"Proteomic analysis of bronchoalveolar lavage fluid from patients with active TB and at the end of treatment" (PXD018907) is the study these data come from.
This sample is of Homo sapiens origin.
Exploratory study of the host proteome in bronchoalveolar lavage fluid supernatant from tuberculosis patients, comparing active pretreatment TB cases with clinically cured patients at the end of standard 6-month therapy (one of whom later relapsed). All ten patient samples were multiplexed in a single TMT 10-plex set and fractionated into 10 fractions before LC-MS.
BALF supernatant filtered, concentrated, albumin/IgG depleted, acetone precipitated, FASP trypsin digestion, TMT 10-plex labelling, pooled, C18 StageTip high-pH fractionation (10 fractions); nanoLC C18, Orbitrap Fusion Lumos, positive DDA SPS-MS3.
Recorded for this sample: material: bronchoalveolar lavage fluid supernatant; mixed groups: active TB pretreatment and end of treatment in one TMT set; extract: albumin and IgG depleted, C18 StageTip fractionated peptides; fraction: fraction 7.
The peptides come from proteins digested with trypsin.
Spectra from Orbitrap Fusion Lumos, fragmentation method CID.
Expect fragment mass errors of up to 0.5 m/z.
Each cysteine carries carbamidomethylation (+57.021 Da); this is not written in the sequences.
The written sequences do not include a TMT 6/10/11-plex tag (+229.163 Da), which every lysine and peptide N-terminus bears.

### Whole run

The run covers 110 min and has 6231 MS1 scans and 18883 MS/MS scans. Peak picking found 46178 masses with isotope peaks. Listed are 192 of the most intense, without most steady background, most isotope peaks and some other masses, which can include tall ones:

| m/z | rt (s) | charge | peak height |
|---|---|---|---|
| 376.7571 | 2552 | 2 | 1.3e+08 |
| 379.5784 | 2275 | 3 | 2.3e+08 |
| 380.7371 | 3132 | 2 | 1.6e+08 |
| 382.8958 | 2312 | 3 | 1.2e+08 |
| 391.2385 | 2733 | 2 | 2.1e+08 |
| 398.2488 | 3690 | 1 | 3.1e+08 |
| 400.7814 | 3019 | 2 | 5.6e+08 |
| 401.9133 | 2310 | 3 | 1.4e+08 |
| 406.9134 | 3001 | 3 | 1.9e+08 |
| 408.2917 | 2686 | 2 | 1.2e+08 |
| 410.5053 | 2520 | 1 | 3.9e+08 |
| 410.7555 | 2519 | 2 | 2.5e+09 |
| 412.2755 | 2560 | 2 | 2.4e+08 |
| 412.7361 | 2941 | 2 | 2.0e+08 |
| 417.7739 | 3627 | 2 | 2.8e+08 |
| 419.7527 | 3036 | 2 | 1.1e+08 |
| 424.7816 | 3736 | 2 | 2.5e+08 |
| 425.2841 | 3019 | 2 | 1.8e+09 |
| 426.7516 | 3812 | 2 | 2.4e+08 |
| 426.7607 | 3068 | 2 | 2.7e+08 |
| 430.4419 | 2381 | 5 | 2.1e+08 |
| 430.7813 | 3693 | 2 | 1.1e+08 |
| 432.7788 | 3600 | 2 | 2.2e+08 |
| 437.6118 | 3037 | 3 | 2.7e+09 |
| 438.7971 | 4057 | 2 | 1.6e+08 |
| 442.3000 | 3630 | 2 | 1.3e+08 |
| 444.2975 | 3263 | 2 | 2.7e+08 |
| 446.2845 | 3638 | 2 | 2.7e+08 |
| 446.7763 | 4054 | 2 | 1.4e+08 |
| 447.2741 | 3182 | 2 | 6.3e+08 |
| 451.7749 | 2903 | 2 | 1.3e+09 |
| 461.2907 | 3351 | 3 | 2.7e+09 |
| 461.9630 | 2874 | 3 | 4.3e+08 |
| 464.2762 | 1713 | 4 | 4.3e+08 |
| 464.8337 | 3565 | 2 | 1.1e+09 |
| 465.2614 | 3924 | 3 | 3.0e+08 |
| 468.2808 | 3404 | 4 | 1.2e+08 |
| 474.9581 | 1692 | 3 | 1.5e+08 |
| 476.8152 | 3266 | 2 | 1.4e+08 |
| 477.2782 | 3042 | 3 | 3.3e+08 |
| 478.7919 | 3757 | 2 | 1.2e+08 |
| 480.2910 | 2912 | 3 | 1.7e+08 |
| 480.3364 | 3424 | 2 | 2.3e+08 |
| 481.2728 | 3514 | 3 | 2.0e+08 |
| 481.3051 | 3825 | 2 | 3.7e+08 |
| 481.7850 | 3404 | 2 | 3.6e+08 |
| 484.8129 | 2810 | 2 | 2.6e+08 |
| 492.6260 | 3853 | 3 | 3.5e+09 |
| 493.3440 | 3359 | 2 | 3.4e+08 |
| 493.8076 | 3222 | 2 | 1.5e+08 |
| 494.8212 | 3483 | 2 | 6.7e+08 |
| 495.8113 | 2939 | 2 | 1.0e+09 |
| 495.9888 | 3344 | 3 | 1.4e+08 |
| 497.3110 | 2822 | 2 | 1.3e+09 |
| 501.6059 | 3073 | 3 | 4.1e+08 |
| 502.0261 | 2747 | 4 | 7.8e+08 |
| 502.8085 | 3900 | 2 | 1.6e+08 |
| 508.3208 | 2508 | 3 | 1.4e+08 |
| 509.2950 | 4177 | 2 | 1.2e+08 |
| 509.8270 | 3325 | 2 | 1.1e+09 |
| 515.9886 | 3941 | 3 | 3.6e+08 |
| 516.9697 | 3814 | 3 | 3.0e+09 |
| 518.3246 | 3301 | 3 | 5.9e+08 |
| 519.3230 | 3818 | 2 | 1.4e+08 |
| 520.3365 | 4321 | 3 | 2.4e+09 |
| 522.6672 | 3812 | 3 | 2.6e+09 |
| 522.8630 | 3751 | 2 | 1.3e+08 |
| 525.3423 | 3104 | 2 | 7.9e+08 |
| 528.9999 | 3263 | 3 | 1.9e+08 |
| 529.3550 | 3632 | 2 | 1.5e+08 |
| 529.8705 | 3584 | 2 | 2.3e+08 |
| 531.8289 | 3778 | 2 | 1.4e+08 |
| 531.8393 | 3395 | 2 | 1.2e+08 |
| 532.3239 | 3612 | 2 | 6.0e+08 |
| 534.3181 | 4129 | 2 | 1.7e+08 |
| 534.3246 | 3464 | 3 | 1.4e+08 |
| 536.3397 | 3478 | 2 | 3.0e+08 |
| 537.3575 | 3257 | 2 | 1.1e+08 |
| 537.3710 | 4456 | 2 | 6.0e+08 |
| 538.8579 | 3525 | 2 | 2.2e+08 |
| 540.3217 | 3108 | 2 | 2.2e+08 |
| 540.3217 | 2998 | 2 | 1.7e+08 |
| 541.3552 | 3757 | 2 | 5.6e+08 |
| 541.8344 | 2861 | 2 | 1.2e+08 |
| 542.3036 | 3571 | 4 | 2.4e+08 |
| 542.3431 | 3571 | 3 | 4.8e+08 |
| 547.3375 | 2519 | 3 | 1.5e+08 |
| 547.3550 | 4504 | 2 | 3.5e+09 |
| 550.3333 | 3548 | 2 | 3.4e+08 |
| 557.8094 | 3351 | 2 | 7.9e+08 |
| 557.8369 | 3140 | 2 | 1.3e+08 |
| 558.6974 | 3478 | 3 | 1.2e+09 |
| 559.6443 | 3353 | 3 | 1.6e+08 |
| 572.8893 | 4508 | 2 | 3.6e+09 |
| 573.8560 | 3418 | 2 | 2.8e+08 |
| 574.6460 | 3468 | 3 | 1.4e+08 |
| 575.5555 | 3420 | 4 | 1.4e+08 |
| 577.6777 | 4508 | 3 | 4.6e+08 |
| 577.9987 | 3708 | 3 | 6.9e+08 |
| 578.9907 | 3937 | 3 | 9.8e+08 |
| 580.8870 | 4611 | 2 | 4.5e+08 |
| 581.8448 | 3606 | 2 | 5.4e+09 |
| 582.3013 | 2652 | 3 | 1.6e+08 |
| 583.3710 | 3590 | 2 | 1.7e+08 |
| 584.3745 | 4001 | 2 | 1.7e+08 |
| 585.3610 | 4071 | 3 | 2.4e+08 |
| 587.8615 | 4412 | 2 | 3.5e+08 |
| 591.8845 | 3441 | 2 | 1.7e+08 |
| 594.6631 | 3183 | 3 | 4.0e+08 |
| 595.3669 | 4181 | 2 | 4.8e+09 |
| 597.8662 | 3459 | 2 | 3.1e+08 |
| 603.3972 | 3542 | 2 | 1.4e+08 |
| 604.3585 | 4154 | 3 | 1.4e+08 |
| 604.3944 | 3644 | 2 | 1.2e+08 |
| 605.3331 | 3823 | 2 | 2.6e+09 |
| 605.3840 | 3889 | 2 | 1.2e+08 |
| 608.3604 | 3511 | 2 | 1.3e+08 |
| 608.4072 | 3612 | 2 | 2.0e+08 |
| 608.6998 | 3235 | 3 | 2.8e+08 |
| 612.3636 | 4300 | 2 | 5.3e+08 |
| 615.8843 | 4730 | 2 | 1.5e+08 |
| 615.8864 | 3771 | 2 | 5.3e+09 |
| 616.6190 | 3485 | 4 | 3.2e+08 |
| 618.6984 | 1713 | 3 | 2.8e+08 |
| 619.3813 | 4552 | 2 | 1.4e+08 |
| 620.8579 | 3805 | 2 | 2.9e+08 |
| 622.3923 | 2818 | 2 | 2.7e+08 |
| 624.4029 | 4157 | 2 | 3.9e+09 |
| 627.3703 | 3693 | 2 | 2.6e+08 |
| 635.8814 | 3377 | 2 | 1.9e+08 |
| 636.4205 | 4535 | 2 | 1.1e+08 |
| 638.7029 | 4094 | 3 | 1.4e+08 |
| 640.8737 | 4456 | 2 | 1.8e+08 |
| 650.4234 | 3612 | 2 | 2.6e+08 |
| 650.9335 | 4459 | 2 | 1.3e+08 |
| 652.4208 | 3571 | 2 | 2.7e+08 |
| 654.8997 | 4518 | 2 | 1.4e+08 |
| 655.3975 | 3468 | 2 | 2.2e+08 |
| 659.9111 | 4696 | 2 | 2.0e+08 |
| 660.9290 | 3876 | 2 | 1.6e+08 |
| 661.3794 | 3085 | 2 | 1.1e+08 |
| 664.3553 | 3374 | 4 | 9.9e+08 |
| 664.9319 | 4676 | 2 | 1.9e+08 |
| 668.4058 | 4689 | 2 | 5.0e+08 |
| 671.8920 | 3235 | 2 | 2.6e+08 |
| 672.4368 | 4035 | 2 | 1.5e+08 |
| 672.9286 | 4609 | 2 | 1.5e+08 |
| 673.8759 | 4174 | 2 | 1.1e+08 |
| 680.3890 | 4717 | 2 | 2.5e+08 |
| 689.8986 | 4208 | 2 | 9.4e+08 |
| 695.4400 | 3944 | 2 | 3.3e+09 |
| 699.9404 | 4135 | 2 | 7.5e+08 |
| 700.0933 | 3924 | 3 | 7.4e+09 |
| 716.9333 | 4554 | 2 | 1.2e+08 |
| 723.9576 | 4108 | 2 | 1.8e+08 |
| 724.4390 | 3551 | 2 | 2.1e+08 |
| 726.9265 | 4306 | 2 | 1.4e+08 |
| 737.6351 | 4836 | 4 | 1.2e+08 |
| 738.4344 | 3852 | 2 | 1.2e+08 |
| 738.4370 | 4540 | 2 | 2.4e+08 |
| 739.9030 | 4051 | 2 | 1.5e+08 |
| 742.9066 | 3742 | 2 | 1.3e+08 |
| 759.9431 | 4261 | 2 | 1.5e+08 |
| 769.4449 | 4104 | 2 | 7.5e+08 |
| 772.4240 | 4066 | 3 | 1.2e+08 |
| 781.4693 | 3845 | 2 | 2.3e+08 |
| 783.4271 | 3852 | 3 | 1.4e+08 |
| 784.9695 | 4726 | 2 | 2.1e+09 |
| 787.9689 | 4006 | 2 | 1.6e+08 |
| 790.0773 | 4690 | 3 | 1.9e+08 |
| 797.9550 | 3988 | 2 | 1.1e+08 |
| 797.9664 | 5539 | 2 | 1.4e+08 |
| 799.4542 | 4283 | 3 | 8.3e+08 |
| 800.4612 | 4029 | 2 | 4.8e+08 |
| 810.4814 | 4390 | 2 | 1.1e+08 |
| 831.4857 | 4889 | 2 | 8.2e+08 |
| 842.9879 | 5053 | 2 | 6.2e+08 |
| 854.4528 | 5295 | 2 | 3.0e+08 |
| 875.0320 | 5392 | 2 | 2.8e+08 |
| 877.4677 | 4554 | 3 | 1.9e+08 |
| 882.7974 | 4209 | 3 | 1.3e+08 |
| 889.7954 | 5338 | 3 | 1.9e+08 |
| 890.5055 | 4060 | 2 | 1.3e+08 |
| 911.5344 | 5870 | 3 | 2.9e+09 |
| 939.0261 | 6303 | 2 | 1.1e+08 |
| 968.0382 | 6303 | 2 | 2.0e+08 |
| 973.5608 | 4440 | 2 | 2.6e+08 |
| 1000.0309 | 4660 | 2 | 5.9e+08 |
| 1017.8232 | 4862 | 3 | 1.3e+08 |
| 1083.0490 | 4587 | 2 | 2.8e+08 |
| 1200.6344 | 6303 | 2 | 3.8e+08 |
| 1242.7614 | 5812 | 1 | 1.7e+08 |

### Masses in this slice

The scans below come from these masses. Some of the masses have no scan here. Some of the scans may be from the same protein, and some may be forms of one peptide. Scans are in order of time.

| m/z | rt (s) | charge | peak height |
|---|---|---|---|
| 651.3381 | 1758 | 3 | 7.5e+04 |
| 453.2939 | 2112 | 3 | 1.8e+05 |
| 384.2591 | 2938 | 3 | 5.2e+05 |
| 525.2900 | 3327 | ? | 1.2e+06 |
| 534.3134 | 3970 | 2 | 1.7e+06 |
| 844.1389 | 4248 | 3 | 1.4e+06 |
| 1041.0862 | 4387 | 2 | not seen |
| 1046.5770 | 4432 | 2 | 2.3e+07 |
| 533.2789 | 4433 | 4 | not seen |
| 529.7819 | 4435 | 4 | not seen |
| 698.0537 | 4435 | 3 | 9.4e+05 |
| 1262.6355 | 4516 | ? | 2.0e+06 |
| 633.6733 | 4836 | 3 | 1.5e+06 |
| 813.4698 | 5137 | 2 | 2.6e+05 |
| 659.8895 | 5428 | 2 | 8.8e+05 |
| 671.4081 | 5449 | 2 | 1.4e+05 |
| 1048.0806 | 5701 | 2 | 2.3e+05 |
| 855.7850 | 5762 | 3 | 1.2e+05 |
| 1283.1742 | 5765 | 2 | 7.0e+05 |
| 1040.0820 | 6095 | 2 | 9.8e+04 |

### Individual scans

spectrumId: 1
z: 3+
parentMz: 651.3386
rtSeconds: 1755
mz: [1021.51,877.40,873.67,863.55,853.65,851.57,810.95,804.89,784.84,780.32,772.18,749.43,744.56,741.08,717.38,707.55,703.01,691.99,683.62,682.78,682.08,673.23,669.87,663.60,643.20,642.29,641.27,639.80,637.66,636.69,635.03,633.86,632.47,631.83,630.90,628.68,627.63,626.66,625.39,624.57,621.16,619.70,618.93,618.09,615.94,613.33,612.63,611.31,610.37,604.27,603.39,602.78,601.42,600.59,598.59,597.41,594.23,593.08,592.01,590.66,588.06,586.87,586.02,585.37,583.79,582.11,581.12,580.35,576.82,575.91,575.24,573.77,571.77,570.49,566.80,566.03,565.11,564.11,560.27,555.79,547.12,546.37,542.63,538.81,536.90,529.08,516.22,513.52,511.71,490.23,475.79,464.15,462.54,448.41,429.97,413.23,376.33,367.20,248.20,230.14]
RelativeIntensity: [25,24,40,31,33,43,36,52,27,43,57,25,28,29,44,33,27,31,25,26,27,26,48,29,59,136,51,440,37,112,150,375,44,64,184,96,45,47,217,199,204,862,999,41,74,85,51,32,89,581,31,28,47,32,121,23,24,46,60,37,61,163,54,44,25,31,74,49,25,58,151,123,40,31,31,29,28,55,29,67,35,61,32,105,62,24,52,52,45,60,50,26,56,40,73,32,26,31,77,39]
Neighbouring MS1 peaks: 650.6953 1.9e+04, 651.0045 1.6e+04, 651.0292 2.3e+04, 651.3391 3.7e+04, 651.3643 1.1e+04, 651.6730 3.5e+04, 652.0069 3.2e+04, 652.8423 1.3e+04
Assignments: no ion series assigned
Possible sequences: no peptide assigned

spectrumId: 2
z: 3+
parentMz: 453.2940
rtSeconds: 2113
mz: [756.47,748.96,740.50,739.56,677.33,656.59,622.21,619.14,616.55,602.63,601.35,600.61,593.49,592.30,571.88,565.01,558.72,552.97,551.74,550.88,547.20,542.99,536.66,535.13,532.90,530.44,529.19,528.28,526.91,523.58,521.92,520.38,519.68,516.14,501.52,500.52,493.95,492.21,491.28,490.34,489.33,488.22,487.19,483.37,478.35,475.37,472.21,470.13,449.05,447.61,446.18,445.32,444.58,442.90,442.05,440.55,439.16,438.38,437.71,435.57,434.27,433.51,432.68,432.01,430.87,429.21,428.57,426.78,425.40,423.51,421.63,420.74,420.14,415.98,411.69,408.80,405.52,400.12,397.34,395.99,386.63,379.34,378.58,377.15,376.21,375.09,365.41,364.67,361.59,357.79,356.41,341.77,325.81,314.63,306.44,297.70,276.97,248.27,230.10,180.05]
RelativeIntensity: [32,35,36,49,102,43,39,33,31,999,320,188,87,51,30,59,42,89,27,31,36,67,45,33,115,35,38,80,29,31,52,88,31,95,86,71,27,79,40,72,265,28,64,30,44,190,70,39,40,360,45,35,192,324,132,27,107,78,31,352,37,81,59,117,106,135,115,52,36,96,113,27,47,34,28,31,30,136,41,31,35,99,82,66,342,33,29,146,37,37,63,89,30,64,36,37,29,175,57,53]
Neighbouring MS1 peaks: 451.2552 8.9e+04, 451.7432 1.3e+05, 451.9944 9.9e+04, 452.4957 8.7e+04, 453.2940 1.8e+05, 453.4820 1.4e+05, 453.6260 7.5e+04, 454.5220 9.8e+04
Assignments: 376.21: y1; 489.33: y2; 602.63: y3; 756.47: b4; 378.58: b4(2+); 435.57: b5(2+); 447.61: prec-18(3+); 377.15: y1 13C; 490.34: y2 13C
Possible sequences:
1. RNQQILK (95%)

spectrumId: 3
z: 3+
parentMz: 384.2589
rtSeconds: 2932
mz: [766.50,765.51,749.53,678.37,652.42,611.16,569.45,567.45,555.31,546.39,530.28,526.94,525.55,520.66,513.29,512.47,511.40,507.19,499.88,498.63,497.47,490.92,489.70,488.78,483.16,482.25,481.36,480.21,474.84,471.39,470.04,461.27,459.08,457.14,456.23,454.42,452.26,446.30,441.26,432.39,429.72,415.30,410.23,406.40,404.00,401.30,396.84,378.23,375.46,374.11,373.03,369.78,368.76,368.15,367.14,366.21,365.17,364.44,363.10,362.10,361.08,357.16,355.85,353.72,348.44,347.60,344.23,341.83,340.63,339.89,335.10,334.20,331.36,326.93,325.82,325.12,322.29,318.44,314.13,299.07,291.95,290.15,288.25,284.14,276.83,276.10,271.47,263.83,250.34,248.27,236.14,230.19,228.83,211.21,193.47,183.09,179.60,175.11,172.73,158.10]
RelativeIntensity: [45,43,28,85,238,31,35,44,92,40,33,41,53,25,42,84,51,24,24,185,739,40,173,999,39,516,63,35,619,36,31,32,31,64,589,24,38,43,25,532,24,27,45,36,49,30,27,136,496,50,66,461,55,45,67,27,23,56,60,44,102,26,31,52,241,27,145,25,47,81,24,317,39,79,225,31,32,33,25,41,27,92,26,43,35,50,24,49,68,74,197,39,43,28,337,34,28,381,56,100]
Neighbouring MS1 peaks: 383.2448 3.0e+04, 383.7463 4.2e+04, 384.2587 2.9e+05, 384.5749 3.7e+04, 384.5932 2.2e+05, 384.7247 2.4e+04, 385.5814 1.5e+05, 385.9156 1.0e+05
Assignments: 175.11: y1; 288.25: y2; 456.23: y4; 555.31: y5; 652.42: y6; 765.51: y7; 348.44: b4(2+); 766.50: b5; 432.39: b6(2+); 488.78: b7(2+); 158.10: y1-17; 193.47: b1(2+) or y3(2+); 378.23: prec-18(3+); 457.14: y4 13C
Possible sequences:
1. RLPVAPLR (99%)

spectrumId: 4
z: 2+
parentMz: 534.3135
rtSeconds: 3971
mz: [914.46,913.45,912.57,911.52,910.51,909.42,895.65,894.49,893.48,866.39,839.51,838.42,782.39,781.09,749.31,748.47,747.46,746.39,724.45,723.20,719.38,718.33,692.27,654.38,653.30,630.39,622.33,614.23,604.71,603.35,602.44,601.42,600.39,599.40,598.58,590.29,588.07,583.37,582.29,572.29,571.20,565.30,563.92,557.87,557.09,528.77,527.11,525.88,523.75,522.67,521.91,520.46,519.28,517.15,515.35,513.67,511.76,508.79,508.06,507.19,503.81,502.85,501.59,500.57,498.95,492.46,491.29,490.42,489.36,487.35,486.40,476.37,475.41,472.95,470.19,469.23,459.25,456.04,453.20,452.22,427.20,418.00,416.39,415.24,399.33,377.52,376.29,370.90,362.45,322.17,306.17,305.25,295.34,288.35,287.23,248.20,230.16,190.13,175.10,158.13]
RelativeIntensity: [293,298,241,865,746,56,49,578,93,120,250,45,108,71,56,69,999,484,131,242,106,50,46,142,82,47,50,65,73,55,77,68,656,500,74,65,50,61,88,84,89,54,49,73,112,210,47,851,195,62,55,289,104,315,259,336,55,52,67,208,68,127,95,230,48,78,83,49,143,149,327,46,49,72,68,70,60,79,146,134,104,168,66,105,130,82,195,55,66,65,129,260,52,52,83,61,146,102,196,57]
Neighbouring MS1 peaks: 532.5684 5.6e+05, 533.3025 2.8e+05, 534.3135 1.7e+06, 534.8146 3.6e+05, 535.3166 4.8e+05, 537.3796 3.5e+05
Assignments: 175.10: y1; 322.17: y2; 582.29: y4; 653.30: y5; 287.23: b1; 415.24: b2; 486.40: b3; 599.40: b4; 746.39: b5; 893.48: b6; 158.13: y1-17; 305.25: y2-17; 452.22: y3-17; 565.30: y4-17
Possible sequences:
1. GQALFFR (99%)

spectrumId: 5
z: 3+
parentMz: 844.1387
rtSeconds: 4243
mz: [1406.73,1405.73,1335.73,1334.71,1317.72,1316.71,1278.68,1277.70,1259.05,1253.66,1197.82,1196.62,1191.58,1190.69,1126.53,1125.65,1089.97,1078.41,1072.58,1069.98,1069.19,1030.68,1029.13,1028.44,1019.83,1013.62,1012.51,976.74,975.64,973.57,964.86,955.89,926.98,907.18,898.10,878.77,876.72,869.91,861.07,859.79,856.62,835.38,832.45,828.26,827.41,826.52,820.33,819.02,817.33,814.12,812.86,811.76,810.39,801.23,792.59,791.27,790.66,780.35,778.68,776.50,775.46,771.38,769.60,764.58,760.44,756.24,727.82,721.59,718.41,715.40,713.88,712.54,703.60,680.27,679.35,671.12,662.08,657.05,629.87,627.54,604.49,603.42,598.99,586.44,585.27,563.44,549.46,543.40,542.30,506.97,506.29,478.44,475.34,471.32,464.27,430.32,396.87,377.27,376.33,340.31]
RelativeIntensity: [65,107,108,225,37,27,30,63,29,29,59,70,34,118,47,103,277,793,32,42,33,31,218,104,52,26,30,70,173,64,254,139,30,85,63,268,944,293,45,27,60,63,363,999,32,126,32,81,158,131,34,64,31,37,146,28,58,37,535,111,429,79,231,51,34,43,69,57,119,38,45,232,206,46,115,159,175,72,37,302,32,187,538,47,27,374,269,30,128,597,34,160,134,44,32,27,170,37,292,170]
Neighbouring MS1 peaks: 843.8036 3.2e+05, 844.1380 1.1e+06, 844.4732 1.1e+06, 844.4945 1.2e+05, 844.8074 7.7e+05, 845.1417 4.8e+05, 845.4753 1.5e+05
Assignments: 376.33: y1; 475.34: y2; 603.42: y3; 718.41: y4; 775.46: y5; 876.72: y6; 975.64: y7; 1190.69: y9; 1277.70: y10; 1334.71: y11; 1405.73: y12; 703.60: y12(2+); 1030.68: y18(2+); 471.32: b3; 542.30: b4; 679.35: b5; 792.59: b6; 396.87: b6(2+); 478.44: b7(2+); 506.97: b8(2+); 1125.65: b9; 563.44: b9(2+); 598.99: b10(2+); 627.54: b11(2+); 671.12: b12(2+); 721.59: b13(2+); 778.68: b14(2+); 828.26: b15(2+); 878.77: b16(2+); 907.18: b17(2+); 964.86: b18(2+); 1028.44: b19(2+); 1078.41: b20(2+); 586.44: y3-17; 1072.58: y8-17; 1316.71: y11-18; 1317.72: y11-17; 662.08: b12-18(2+); 712.54: b13-18(2+); 769.60: b14-18(2+); 819.02: b15-18(2+); 764.58: a6; 340.31: b2-18 or b5(2+); 377.27: y1 13C; 543.40: b4 13C; 604.49: y3 13C; 680.27: b5 13C; 776.50: y5 13C; 976.74: y7 13C; 1126.53: b9 13C; 1191.58: y9 13C; 1278.68: y10 13C; 1335.73: y11 13C; 1406.73: y12 13C
Possible sequences:
1. AGIAHLYGIAGSTNVTGDQVK (99%)

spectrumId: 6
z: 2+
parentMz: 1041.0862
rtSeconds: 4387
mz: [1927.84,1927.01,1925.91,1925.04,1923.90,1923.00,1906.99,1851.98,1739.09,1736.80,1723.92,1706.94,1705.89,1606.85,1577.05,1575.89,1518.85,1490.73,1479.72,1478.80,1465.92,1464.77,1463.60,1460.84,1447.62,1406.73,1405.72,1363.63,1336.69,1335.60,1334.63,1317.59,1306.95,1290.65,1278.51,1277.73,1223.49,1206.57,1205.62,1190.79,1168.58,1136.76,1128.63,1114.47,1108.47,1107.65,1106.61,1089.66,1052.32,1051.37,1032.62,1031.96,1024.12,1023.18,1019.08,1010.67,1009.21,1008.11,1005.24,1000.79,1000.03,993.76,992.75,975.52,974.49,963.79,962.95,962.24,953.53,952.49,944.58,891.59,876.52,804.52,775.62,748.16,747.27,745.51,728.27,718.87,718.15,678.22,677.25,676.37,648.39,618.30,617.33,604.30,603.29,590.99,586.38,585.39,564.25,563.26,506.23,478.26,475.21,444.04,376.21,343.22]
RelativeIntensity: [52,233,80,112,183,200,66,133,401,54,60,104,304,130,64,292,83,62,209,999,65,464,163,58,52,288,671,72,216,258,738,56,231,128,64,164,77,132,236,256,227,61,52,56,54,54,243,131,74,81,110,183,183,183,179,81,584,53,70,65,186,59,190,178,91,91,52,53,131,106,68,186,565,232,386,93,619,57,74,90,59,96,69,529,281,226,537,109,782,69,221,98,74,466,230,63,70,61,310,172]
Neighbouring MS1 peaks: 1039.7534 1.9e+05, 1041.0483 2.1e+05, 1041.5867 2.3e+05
Relative to scan 5, the neutral mass is about 449.24 Da lighter. Recurring here: scan 5's y3, y5, y6, y7, y9, y10, y11 and y12. Shifted by that mass: scan 5's b6 to 343.22 (b1 here), b9 to 676.37 (b4 here).
Assignments: 376.21: y1; 475.21: y2; 603.29: y3; 775.62: y5; 876.52: y6; 975.52: y7; 1089.66: y8; 1190.79: y9; 1277.73: y10; 1334.63: y11; 1405.72: y12; 1518.85: y13; 1575.89: y14; 1739.09: y15; 343.22: b1; 506.23: b2; 563.26: b3; 676.37: b4; 747.27: b5; 804.52: b6; 891.59: b7; 992.75: b8; 1106.61: b9; 1205.62: b10; 1306.95: b11; 1363.63: b12; 1478.80: b13; 1606.85: b14; 1705.89: b15; 585.39: y3-18; 586.38: y3-17; 1317.59: y11-17; 974.49: b8-18; 1460.84: b13-18; 478.26: a2; 648.39: a4; 1031.96: prec-18(2+); 564.25: b3 13C; 604.30: y3 13C; 677.25: b4 13C; 748.16: b5 13C; 993.76: b8 13C; 1107.65: b9 13C; 1206.57: b10 13C; 1335.60: y11 13C; 1406.73: y12 13C; 1479.72: b13 13C; 1577.05: y14 13C; 1706.94: b15 13C
Possible sequences:
1. LYGIAGSTNVTGDQVK (99%)

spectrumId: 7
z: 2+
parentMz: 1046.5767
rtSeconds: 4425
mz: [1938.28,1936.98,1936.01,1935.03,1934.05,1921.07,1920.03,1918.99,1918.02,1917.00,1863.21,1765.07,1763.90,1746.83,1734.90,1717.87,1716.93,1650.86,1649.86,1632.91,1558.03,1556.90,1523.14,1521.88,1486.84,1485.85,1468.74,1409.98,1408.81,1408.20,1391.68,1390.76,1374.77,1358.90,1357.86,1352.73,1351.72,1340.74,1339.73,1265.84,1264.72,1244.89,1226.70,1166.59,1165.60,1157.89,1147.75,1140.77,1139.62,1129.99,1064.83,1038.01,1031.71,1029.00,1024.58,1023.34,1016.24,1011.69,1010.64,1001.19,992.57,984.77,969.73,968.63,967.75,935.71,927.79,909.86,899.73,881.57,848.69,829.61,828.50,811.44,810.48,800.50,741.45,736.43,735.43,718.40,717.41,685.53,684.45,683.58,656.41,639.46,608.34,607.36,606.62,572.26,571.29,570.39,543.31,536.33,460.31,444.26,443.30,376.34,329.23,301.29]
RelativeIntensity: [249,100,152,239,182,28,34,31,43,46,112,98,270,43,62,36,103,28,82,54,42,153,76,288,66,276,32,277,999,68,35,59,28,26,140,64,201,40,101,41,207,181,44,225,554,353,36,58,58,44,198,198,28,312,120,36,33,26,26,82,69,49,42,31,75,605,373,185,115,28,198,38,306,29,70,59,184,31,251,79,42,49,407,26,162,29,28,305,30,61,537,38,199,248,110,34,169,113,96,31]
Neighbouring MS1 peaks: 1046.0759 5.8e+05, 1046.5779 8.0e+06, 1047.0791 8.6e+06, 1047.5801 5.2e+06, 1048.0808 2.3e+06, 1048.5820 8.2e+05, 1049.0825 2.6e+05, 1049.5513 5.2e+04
Assignments: 376.34: y1; 536.33: y2; 607.36: y3; 735.43: y4; 848.69: y5; 935.71: y6; 1165.60: y8; 1264.72: y9; 1351.72: y10; 1408.81: y11; 1521.88: y12; 1649.86: y13; 1763.90: y14; 329.23: b1; 443.30: b2; 571.29: b3; 684.45: b4; 741.45: b5; 828.50: b6; 1357.86: b11; 1485.85: b12; 1556.90: b13; 1716.93: b14; 717.41: y4-18; 718.40: y4-17; 1147.75: y8-18; 1390.76: y11-18; 1632.91: y13-17; 1746.83: y14-17; 810.48: b6-18; 1010.64: b8-18; 1011.69: b8-17; 1139.62: b9-18; 1226.70: b10-18; 1339.73: b11-18; 1468.74: b12-17; 301.29: a1; 543.31: a3; 656.41: a4; 800.50: a6; 444.26: b2 13C; 572.26: b3 13C; 608.34: y3 13C; 685.53: b4 13C; 736.43: y4 13C; 829.61: b6 13C; 1166.59: y8 13C; 1265.84: y9 13C; 1352.73: y10 13C; 1358.90: b11 13C; 1409.98: y11 13C; 1486.84: b12 13C; 1558.03: b13 13C; 1650.86: y13 13C; 1717.87: b14 13C; 1765.07: y14 13C
Possible sequences:
1. VNQIGSVTESLQACK (98%)

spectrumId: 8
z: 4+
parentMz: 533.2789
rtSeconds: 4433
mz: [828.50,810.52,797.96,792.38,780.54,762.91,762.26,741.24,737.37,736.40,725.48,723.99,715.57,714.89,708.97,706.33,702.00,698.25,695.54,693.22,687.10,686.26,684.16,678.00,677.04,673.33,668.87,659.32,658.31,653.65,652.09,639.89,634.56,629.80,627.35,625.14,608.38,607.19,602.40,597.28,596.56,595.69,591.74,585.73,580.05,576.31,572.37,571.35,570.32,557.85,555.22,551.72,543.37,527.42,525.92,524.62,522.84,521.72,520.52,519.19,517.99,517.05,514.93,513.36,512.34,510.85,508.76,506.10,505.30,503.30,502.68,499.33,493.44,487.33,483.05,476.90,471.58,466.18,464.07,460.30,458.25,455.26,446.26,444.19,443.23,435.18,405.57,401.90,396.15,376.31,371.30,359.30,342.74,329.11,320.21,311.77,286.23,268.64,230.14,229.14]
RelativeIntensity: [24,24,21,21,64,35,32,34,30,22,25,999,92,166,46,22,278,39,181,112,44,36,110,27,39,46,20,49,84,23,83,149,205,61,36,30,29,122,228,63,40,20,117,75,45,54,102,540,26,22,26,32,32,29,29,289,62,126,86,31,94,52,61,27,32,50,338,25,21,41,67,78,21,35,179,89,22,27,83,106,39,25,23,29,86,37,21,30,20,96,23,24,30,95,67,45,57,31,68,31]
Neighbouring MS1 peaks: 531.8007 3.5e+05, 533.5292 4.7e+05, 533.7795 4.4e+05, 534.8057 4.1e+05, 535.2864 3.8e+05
Assignments: no ion series assigned
Possible sequences: none found

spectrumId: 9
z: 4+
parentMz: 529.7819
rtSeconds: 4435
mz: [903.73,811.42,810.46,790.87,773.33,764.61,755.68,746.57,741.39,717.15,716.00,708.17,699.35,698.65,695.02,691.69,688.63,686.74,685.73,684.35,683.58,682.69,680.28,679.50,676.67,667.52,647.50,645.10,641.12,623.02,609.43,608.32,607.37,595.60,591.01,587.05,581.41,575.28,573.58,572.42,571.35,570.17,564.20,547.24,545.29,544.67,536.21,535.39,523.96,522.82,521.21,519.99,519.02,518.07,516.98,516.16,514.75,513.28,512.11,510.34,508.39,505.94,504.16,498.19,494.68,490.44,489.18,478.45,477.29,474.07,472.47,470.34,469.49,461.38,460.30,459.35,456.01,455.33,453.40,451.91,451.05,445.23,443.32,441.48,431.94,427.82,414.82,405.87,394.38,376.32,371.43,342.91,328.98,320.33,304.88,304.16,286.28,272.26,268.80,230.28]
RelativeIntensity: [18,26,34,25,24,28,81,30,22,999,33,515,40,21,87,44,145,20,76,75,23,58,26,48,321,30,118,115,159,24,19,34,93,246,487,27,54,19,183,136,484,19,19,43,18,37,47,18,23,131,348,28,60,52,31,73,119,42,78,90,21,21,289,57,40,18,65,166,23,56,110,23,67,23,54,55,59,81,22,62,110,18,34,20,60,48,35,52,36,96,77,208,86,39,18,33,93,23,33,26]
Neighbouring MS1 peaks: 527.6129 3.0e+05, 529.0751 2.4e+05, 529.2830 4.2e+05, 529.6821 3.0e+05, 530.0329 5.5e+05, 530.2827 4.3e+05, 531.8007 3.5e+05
Compared with scan 7, this peptide measures about 23.96 Da heavier. Shared peaks include that scan's b2, b3, b4, b5, y1 and y3.
Assignments: 376.32: y1; 607.37: y3; 595.60: y8(2+); 645.10: y9(2+); 688.63: y10(2+); 717.15: y11(2+); 443.32: b2; 571.35: b3; 684.35: b4; 342.91: b4(2+); 741.39: b5; 514.75: b8(2+); 591.01: b9(2+); 755.68: b12(2+); 455.33: b7-18(2+); 572.42: b3 13C; 608.32: y3 13C
Possible sequences:
1. VNQIGSVTESLQACK and an aluminium ion in place of three protons (+23.958 Da), position not fixed by the fragments (90%)

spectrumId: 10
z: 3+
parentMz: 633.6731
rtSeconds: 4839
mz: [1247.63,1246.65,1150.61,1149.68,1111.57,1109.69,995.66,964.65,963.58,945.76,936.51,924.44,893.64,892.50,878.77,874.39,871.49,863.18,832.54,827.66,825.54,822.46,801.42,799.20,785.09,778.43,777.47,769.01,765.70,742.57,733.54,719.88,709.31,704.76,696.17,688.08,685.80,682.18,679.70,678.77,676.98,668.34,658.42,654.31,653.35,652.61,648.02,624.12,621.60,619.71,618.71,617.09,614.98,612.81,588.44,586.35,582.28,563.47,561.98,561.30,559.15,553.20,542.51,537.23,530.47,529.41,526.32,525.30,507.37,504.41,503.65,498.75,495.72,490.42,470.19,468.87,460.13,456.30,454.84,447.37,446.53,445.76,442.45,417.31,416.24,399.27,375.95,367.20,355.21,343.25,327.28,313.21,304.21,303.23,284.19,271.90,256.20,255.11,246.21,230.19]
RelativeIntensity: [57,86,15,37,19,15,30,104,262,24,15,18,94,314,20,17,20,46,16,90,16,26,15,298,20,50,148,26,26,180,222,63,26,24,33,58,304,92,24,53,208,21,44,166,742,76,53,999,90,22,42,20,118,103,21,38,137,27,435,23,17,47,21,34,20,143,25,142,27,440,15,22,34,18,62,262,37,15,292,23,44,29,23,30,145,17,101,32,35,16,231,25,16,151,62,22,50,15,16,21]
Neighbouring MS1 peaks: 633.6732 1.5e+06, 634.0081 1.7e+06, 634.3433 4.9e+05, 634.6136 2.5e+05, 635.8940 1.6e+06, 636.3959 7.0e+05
Assignments: 303.23: y3; 416.24: y4; 529.41: y5; 777.47: y7; 892.50: y8; 963.58: y9; 1149.68: y10; 1246.65: y11; 624.12: y11(2+); 688.08: y12(2+); 367.20: b1; 525.30: b3; 653.35: b4; 327.28: b4(2+); 375.95: b5(2+); 936.51: b6; 468.87: b6(2+); 504.41: b7(2+); 561.98: b8(2+); 685.80: b10(2+); 742.57: b11(2+); 799.20: b12(2+); 827.66: b13(2+); 614.98: y11-18(2+); 507.37: b3-18; 676.98: b10-18(2+); 733.54: b11-18(2+); 417.31: y4 13C; 526.32: b3 13C; 530.47: y5 13C; 654.31: b4 13C; 778.43: y7 13C; 893.64: y8 13C; 964.65: y9 13C; 1150.61: y10 13C; 1247.63: y11 13C
Possible sequences:
1. HSAQPWADFTLLGAR (99%)

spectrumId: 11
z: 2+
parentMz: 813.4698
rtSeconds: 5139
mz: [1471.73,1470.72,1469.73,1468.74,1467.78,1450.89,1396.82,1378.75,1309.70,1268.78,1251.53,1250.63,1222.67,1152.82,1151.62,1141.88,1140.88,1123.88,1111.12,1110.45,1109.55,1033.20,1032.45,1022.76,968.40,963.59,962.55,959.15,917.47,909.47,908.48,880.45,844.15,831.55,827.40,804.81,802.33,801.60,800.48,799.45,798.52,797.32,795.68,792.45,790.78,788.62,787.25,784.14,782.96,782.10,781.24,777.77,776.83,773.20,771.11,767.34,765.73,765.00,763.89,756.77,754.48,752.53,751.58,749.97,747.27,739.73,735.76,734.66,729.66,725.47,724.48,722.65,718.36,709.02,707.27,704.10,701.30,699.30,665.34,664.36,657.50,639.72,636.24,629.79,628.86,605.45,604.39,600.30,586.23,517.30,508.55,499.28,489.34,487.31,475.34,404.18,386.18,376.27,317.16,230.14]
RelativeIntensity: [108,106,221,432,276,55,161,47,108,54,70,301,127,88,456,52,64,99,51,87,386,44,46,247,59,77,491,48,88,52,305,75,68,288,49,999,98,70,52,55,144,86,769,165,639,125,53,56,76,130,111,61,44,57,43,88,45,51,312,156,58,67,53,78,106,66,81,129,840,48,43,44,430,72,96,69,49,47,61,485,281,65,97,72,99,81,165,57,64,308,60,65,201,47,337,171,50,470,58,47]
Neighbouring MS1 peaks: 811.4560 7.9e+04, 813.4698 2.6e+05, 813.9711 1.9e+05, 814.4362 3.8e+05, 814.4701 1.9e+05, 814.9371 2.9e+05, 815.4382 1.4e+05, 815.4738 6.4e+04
Assignments: 475.34: y2; 604.39: y3; 718.36: y4; 831.55: y5; 962.55: y6; 1109.55: y7; 1222.67: y8; 1309.70: y9; 317.16: b1; 404.18: b2; 517.30: b3; 664.36: b4; 908.48: b6; 1151.62: b8; 1250.63: b9; 701.30: y4-17; 386.18: b2-18; 499.28: b3-18; 489.34: a3; 376.27: y1 or a2; 804.81: prec-18(2+); 605.45: y3 13C; 665.34: b4 13C; 909.47: b6 13C; 963.59: y6 13C; 1110.45: y7 13C; 1251.53: b9 13C
Possible sequences:
1. SSLFMLNEVK (99%)

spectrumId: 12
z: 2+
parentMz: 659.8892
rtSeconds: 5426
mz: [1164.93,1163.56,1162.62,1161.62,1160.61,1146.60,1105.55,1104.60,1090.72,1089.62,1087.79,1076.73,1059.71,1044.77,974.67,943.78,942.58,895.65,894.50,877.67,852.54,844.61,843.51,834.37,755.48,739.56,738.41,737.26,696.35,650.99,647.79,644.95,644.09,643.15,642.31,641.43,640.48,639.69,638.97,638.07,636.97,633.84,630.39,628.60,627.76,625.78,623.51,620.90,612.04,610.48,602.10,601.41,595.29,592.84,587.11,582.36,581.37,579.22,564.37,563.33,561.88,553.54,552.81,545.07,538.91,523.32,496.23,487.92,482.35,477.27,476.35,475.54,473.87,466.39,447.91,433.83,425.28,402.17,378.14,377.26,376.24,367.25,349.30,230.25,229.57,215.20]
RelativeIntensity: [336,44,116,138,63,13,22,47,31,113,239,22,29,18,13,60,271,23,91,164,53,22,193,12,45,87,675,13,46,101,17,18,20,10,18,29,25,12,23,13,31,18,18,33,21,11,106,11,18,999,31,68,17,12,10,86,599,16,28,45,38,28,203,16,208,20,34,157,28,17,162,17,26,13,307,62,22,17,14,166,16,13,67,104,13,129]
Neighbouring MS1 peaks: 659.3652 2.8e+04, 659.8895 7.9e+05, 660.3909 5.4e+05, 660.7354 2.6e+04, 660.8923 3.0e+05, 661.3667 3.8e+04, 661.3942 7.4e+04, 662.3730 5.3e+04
Assignments: 215.20: y2; 425.28: y4; 581.37: y5; 696.35: y6; 843.51: y7; 942.58: y8; 377.26: b1; 476.35: b2; 623.51: b3; 738.41: b4; 894.50: b5; 447.91: b5(2+); 1104.60: b7; 552.81: b7(2+); 349.30: a1; 1076.73: a7; 650.99: prec-18(2+); 378.14: b1 13C; 477.27: b2 13C; 582.36: y5 13C; 739.56: b4 13C; 844.61: y7 13C; 895.65: b5 13C; 1105.55: b7 13C
Possible sequences:
1. FVFDRPLPV (99%)

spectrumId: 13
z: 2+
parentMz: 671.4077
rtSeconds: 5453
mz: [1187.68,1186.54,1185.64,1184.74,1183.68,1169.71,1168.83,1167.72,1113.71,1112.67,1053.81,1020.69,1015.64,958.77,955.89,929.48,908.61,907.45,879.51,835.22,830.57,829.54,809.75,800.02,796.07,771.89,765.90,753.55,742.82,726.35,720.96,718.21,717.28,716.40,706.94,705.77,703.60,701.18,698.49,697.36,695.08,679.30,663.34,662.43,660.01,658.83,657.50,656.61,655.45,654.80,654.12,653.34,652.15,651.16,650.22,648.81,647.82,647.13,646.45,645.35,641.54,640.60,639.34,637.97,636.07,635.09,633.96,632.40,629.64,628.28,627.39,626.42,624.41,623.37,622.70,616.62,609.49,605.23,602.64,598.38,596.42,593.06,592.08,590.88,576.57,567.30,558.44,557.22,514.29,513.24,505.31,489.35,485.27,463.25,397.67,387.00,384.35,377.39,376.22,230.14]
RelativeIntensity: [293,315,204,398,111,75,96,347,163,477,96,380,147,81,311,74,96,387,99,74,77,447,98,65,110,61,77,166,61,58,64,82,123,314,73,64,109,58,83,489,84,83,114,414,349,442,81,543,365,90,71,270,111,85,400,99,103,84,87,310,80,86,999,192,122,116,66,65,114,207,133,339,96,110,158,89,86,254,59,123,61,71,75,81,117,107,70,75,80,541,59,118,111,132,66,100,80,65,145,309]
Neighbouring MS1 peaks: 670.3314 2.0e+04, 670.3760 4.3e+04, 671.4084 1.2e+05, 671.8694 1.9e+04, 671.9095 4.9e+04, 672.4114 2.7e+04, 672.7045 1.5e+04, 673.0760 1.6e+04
Assignments: 645.35: y5; 716.40: y6; 829.54: y7; 1015.64: y9; 384.35: b2; 513.24: b3; 626.42: b4; 697.36: b5; 907.45: b7; 1020.69: b8; 1167.72: b9; 679.30: b5-18; 485.27: a3; 598.38: a4; 879.51: a7; 662.43: prec-18(2+); 514.29: b3 13C; 627.39: b4 13C; 646.45: y5 13C; 698.49: b5 13C; 717.28: y6 13C; 830.57: y7 13C; 908.61: b7 13C; 1168.83: b9 13C
Possible sequences:
1. PGEIAPLLFR (99%)

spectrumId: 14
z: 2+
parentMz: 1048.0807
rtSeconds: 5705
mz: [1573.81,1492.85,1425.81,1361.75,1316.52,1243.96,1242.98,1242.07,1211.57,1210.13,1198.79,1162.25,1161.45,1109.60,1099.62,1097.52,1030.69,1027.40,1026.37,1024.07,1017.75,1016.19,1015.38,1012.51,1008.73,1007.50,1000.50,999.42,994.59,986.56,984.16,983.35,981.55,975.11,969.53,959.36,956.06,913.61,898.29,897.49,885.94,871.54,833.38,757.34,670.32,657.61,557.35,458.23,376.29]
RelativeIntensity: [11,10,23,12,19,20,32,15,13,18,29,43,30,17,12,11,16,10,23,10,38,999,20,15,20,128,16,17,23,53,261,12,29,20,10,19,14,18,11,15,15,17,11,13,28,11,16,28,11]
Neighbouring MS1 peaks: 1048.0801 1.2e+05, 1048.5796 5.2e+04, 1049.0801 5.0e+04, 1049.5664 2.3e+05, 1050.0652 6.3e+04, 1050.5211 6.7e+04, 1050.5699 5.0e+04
Assignments: 1425.81: y10; 458.23: b2; 670.32: b4; 986.56: b7; 1198.79: b9
Possible sequences:
1. LDVLSNDLVM(ox)NM(ox)LK (90%)

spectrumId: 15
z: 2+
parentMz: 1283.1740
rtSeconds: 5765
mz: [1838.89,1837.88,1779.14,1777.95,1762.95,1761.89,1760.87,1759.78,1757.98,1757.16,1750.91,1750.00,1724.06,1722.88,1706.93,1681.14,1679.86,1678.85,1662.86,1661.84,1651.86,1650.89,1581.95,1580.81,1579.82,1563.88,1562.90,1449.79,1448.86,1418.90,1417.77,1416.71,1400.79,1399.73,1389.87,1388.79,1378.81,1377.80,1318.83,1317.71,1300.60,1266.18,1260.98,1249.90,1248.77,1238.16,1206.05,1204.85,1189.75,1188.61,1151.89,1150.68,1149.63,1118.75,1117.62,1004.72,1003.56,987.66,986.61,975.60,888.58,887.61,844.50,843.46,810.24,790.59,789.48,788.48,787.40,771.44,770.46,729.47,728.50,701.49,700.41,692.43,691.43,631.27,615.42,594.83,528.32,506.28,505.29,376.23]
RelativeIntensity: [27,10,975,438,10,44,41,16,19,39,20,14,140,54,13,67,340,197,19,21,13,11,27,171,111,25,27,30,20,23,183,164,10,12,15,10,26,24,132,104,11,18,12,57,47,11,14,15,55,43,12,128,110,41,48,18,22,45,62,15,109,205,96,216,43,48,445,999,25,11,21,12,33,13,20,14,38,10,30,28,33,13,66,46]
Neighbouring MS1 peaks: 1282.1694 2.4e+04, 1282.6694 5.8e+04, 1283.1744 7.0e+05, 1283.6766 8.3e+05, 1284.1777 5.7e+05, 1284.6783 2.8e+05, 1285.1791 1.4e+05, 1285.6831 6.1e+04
Assignments: 376.23: y1; 505.29: y2; 691.43: y3; 788.48: y4; 887.61: y5; 986.61: y6; 1149.63: y7; 1248.77: y8; 1377.80: y9; 1562.90: y11; 1722.88: y12; 528.32: b3; 615.42: b4; 728.50: b5; 843.46: b6; 1003.56: b7; 1117.62: b8; 1188.61: b9; 1317.71: b10; 1416.71: b11; 1579.82: b12; 1678.85: b13; 1777.95: b14; 770.46: y4-18; 1661.84: b13-17; 1760.87: b14-17; 506.28: y2 13C; 692.43: y3 13C; 729.47: b5 13C; 789.48: y4 13C; 844.50: b6 13C; 888.58: y5 13C; 987.66: y6 13C; 1118.75: b8 13C; 1563.88: y11 13C; 1662.86: b13-17 13C; 1761.89: b14-17 13C
Possible sequences:
1. LGQSLDCNAEVYVVPWEK (99%)

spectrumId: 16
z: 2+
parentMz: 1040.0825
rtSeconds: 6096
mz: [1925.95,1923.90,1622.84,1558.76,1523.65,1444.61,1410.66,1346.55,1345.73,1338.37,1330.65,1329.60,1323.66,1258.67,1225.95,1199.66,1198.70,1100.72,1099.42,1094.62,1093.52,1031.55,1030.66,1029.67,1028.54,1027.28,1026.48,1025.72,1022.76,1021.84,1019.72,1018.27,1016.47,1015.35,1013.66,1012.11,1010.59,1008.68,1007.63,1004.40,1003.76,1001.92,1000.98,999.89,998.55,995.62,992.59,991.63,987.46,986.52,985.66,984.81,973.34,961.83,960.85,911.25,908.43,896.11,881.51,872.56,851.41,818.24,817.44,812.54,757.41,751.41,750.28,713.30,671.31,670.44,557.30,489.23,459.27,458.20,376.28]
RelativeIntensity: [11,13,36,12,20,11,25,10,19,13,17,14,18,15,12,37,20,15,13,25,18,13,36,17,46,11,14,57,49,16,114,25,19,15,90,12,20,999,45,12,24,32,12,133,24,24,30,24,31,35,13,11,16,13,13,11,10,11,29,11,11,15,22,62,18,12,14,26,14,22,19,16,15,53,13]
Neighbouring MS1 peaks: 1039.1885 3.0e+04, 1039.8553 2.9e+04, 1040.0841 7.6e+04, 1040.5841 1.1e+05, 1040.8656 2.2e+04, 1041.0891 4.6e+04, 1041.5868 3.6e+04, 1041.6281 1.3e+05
Relative to scan 14, the neutral mass is about 16.00 Da lighter. The peaks in common include that scan's b2, b4, b7 and b9.
Assignments: 881.51: y5; 458.20: b2; 670.44: b4; 986.52: b7; 1198.70: b9; 459.27: b2 13C
Possible sequences:
1. LDVLSNDLVMNM(ox)LK (75%)
2. LDVLSNDLVM(ox)NMLK (15%)

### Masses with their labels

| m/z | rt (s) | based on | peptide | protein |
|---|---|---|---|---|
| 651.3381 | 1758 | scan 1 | unassigned | - |
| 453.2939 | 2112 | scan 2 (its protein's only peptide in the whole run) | RNQQILK | EEA1 (rests on one peptide) |
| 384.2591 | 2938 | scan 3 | RLPVAPLR | C1S |
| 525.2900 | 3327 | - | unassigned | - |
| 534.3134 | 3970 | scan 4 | GQALFFR | ABHD14B |
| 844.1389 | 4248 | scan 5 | AGIAHLYGIAGSTNVTGDQVK | FBP1 |
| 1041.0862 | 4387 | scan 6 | LYGIAGSTNVTGDQVK | FBP1 |
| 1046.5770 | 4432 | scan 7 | VNQIGSVTESLQACK | ENO1 (or a close relative) |
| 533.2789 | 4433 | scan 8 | unassigned | - |
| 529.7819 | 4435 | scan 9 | VNQIGSVTESLQACK, carrying an aluminium ion in place of three protons (+23.958 Da) at an undetermined site | ENO1 (or a close relative) |
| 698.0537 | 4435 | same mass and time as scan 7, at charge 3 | VNQIGSVTESLQACK | ENO1 (or a close relative) |
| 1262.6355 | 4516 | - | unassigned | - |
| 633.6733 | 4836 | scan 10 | HSAQPWADFTLLGAR | OSCAR |
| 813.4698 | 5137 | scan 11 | SSLFMLNEVK | KNG1 |
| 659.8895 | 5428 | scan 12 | FVFDRPLPV | PSMA1 |
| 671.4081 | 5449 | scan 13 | PGEIAPLLFR | OSCAR |
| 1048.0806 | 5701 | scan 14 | LDVLSNDLVM(ox)NM(ox)LK | FBP1 |
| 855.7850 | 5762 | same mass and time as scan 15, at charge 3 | LGQSLDCNAEVYVVPWEK | KNG1 |
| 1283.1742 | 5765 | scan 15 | LGQSLDCNAEVYVVPWEK | KNG1 |
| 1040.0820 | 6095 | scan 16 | LDVLSNDLVMNM(ox)LK (site uncertain) | FBP1 |

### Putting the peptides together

- Scans 5, 6, 14 and 16: 3 peptides of Fructose-1,6-bisphosphatase 1 (FBP1, P09467). These scans cover residues 52-72 and 74-87 of its 338 residues.
- Scans 10 and 13: 2 peptides of Osteoclast-associated immunoglobulin-like receptor (OSCAR, Q8IYS5). These scans cover residues 67-76 and 174-188 of its 282 residues.
- Scans 11 and 15: 2 peptides of Kininogen-1 (KNG1, P01042). These scans cover residues 174-183 and 345-362 of its 644 residues.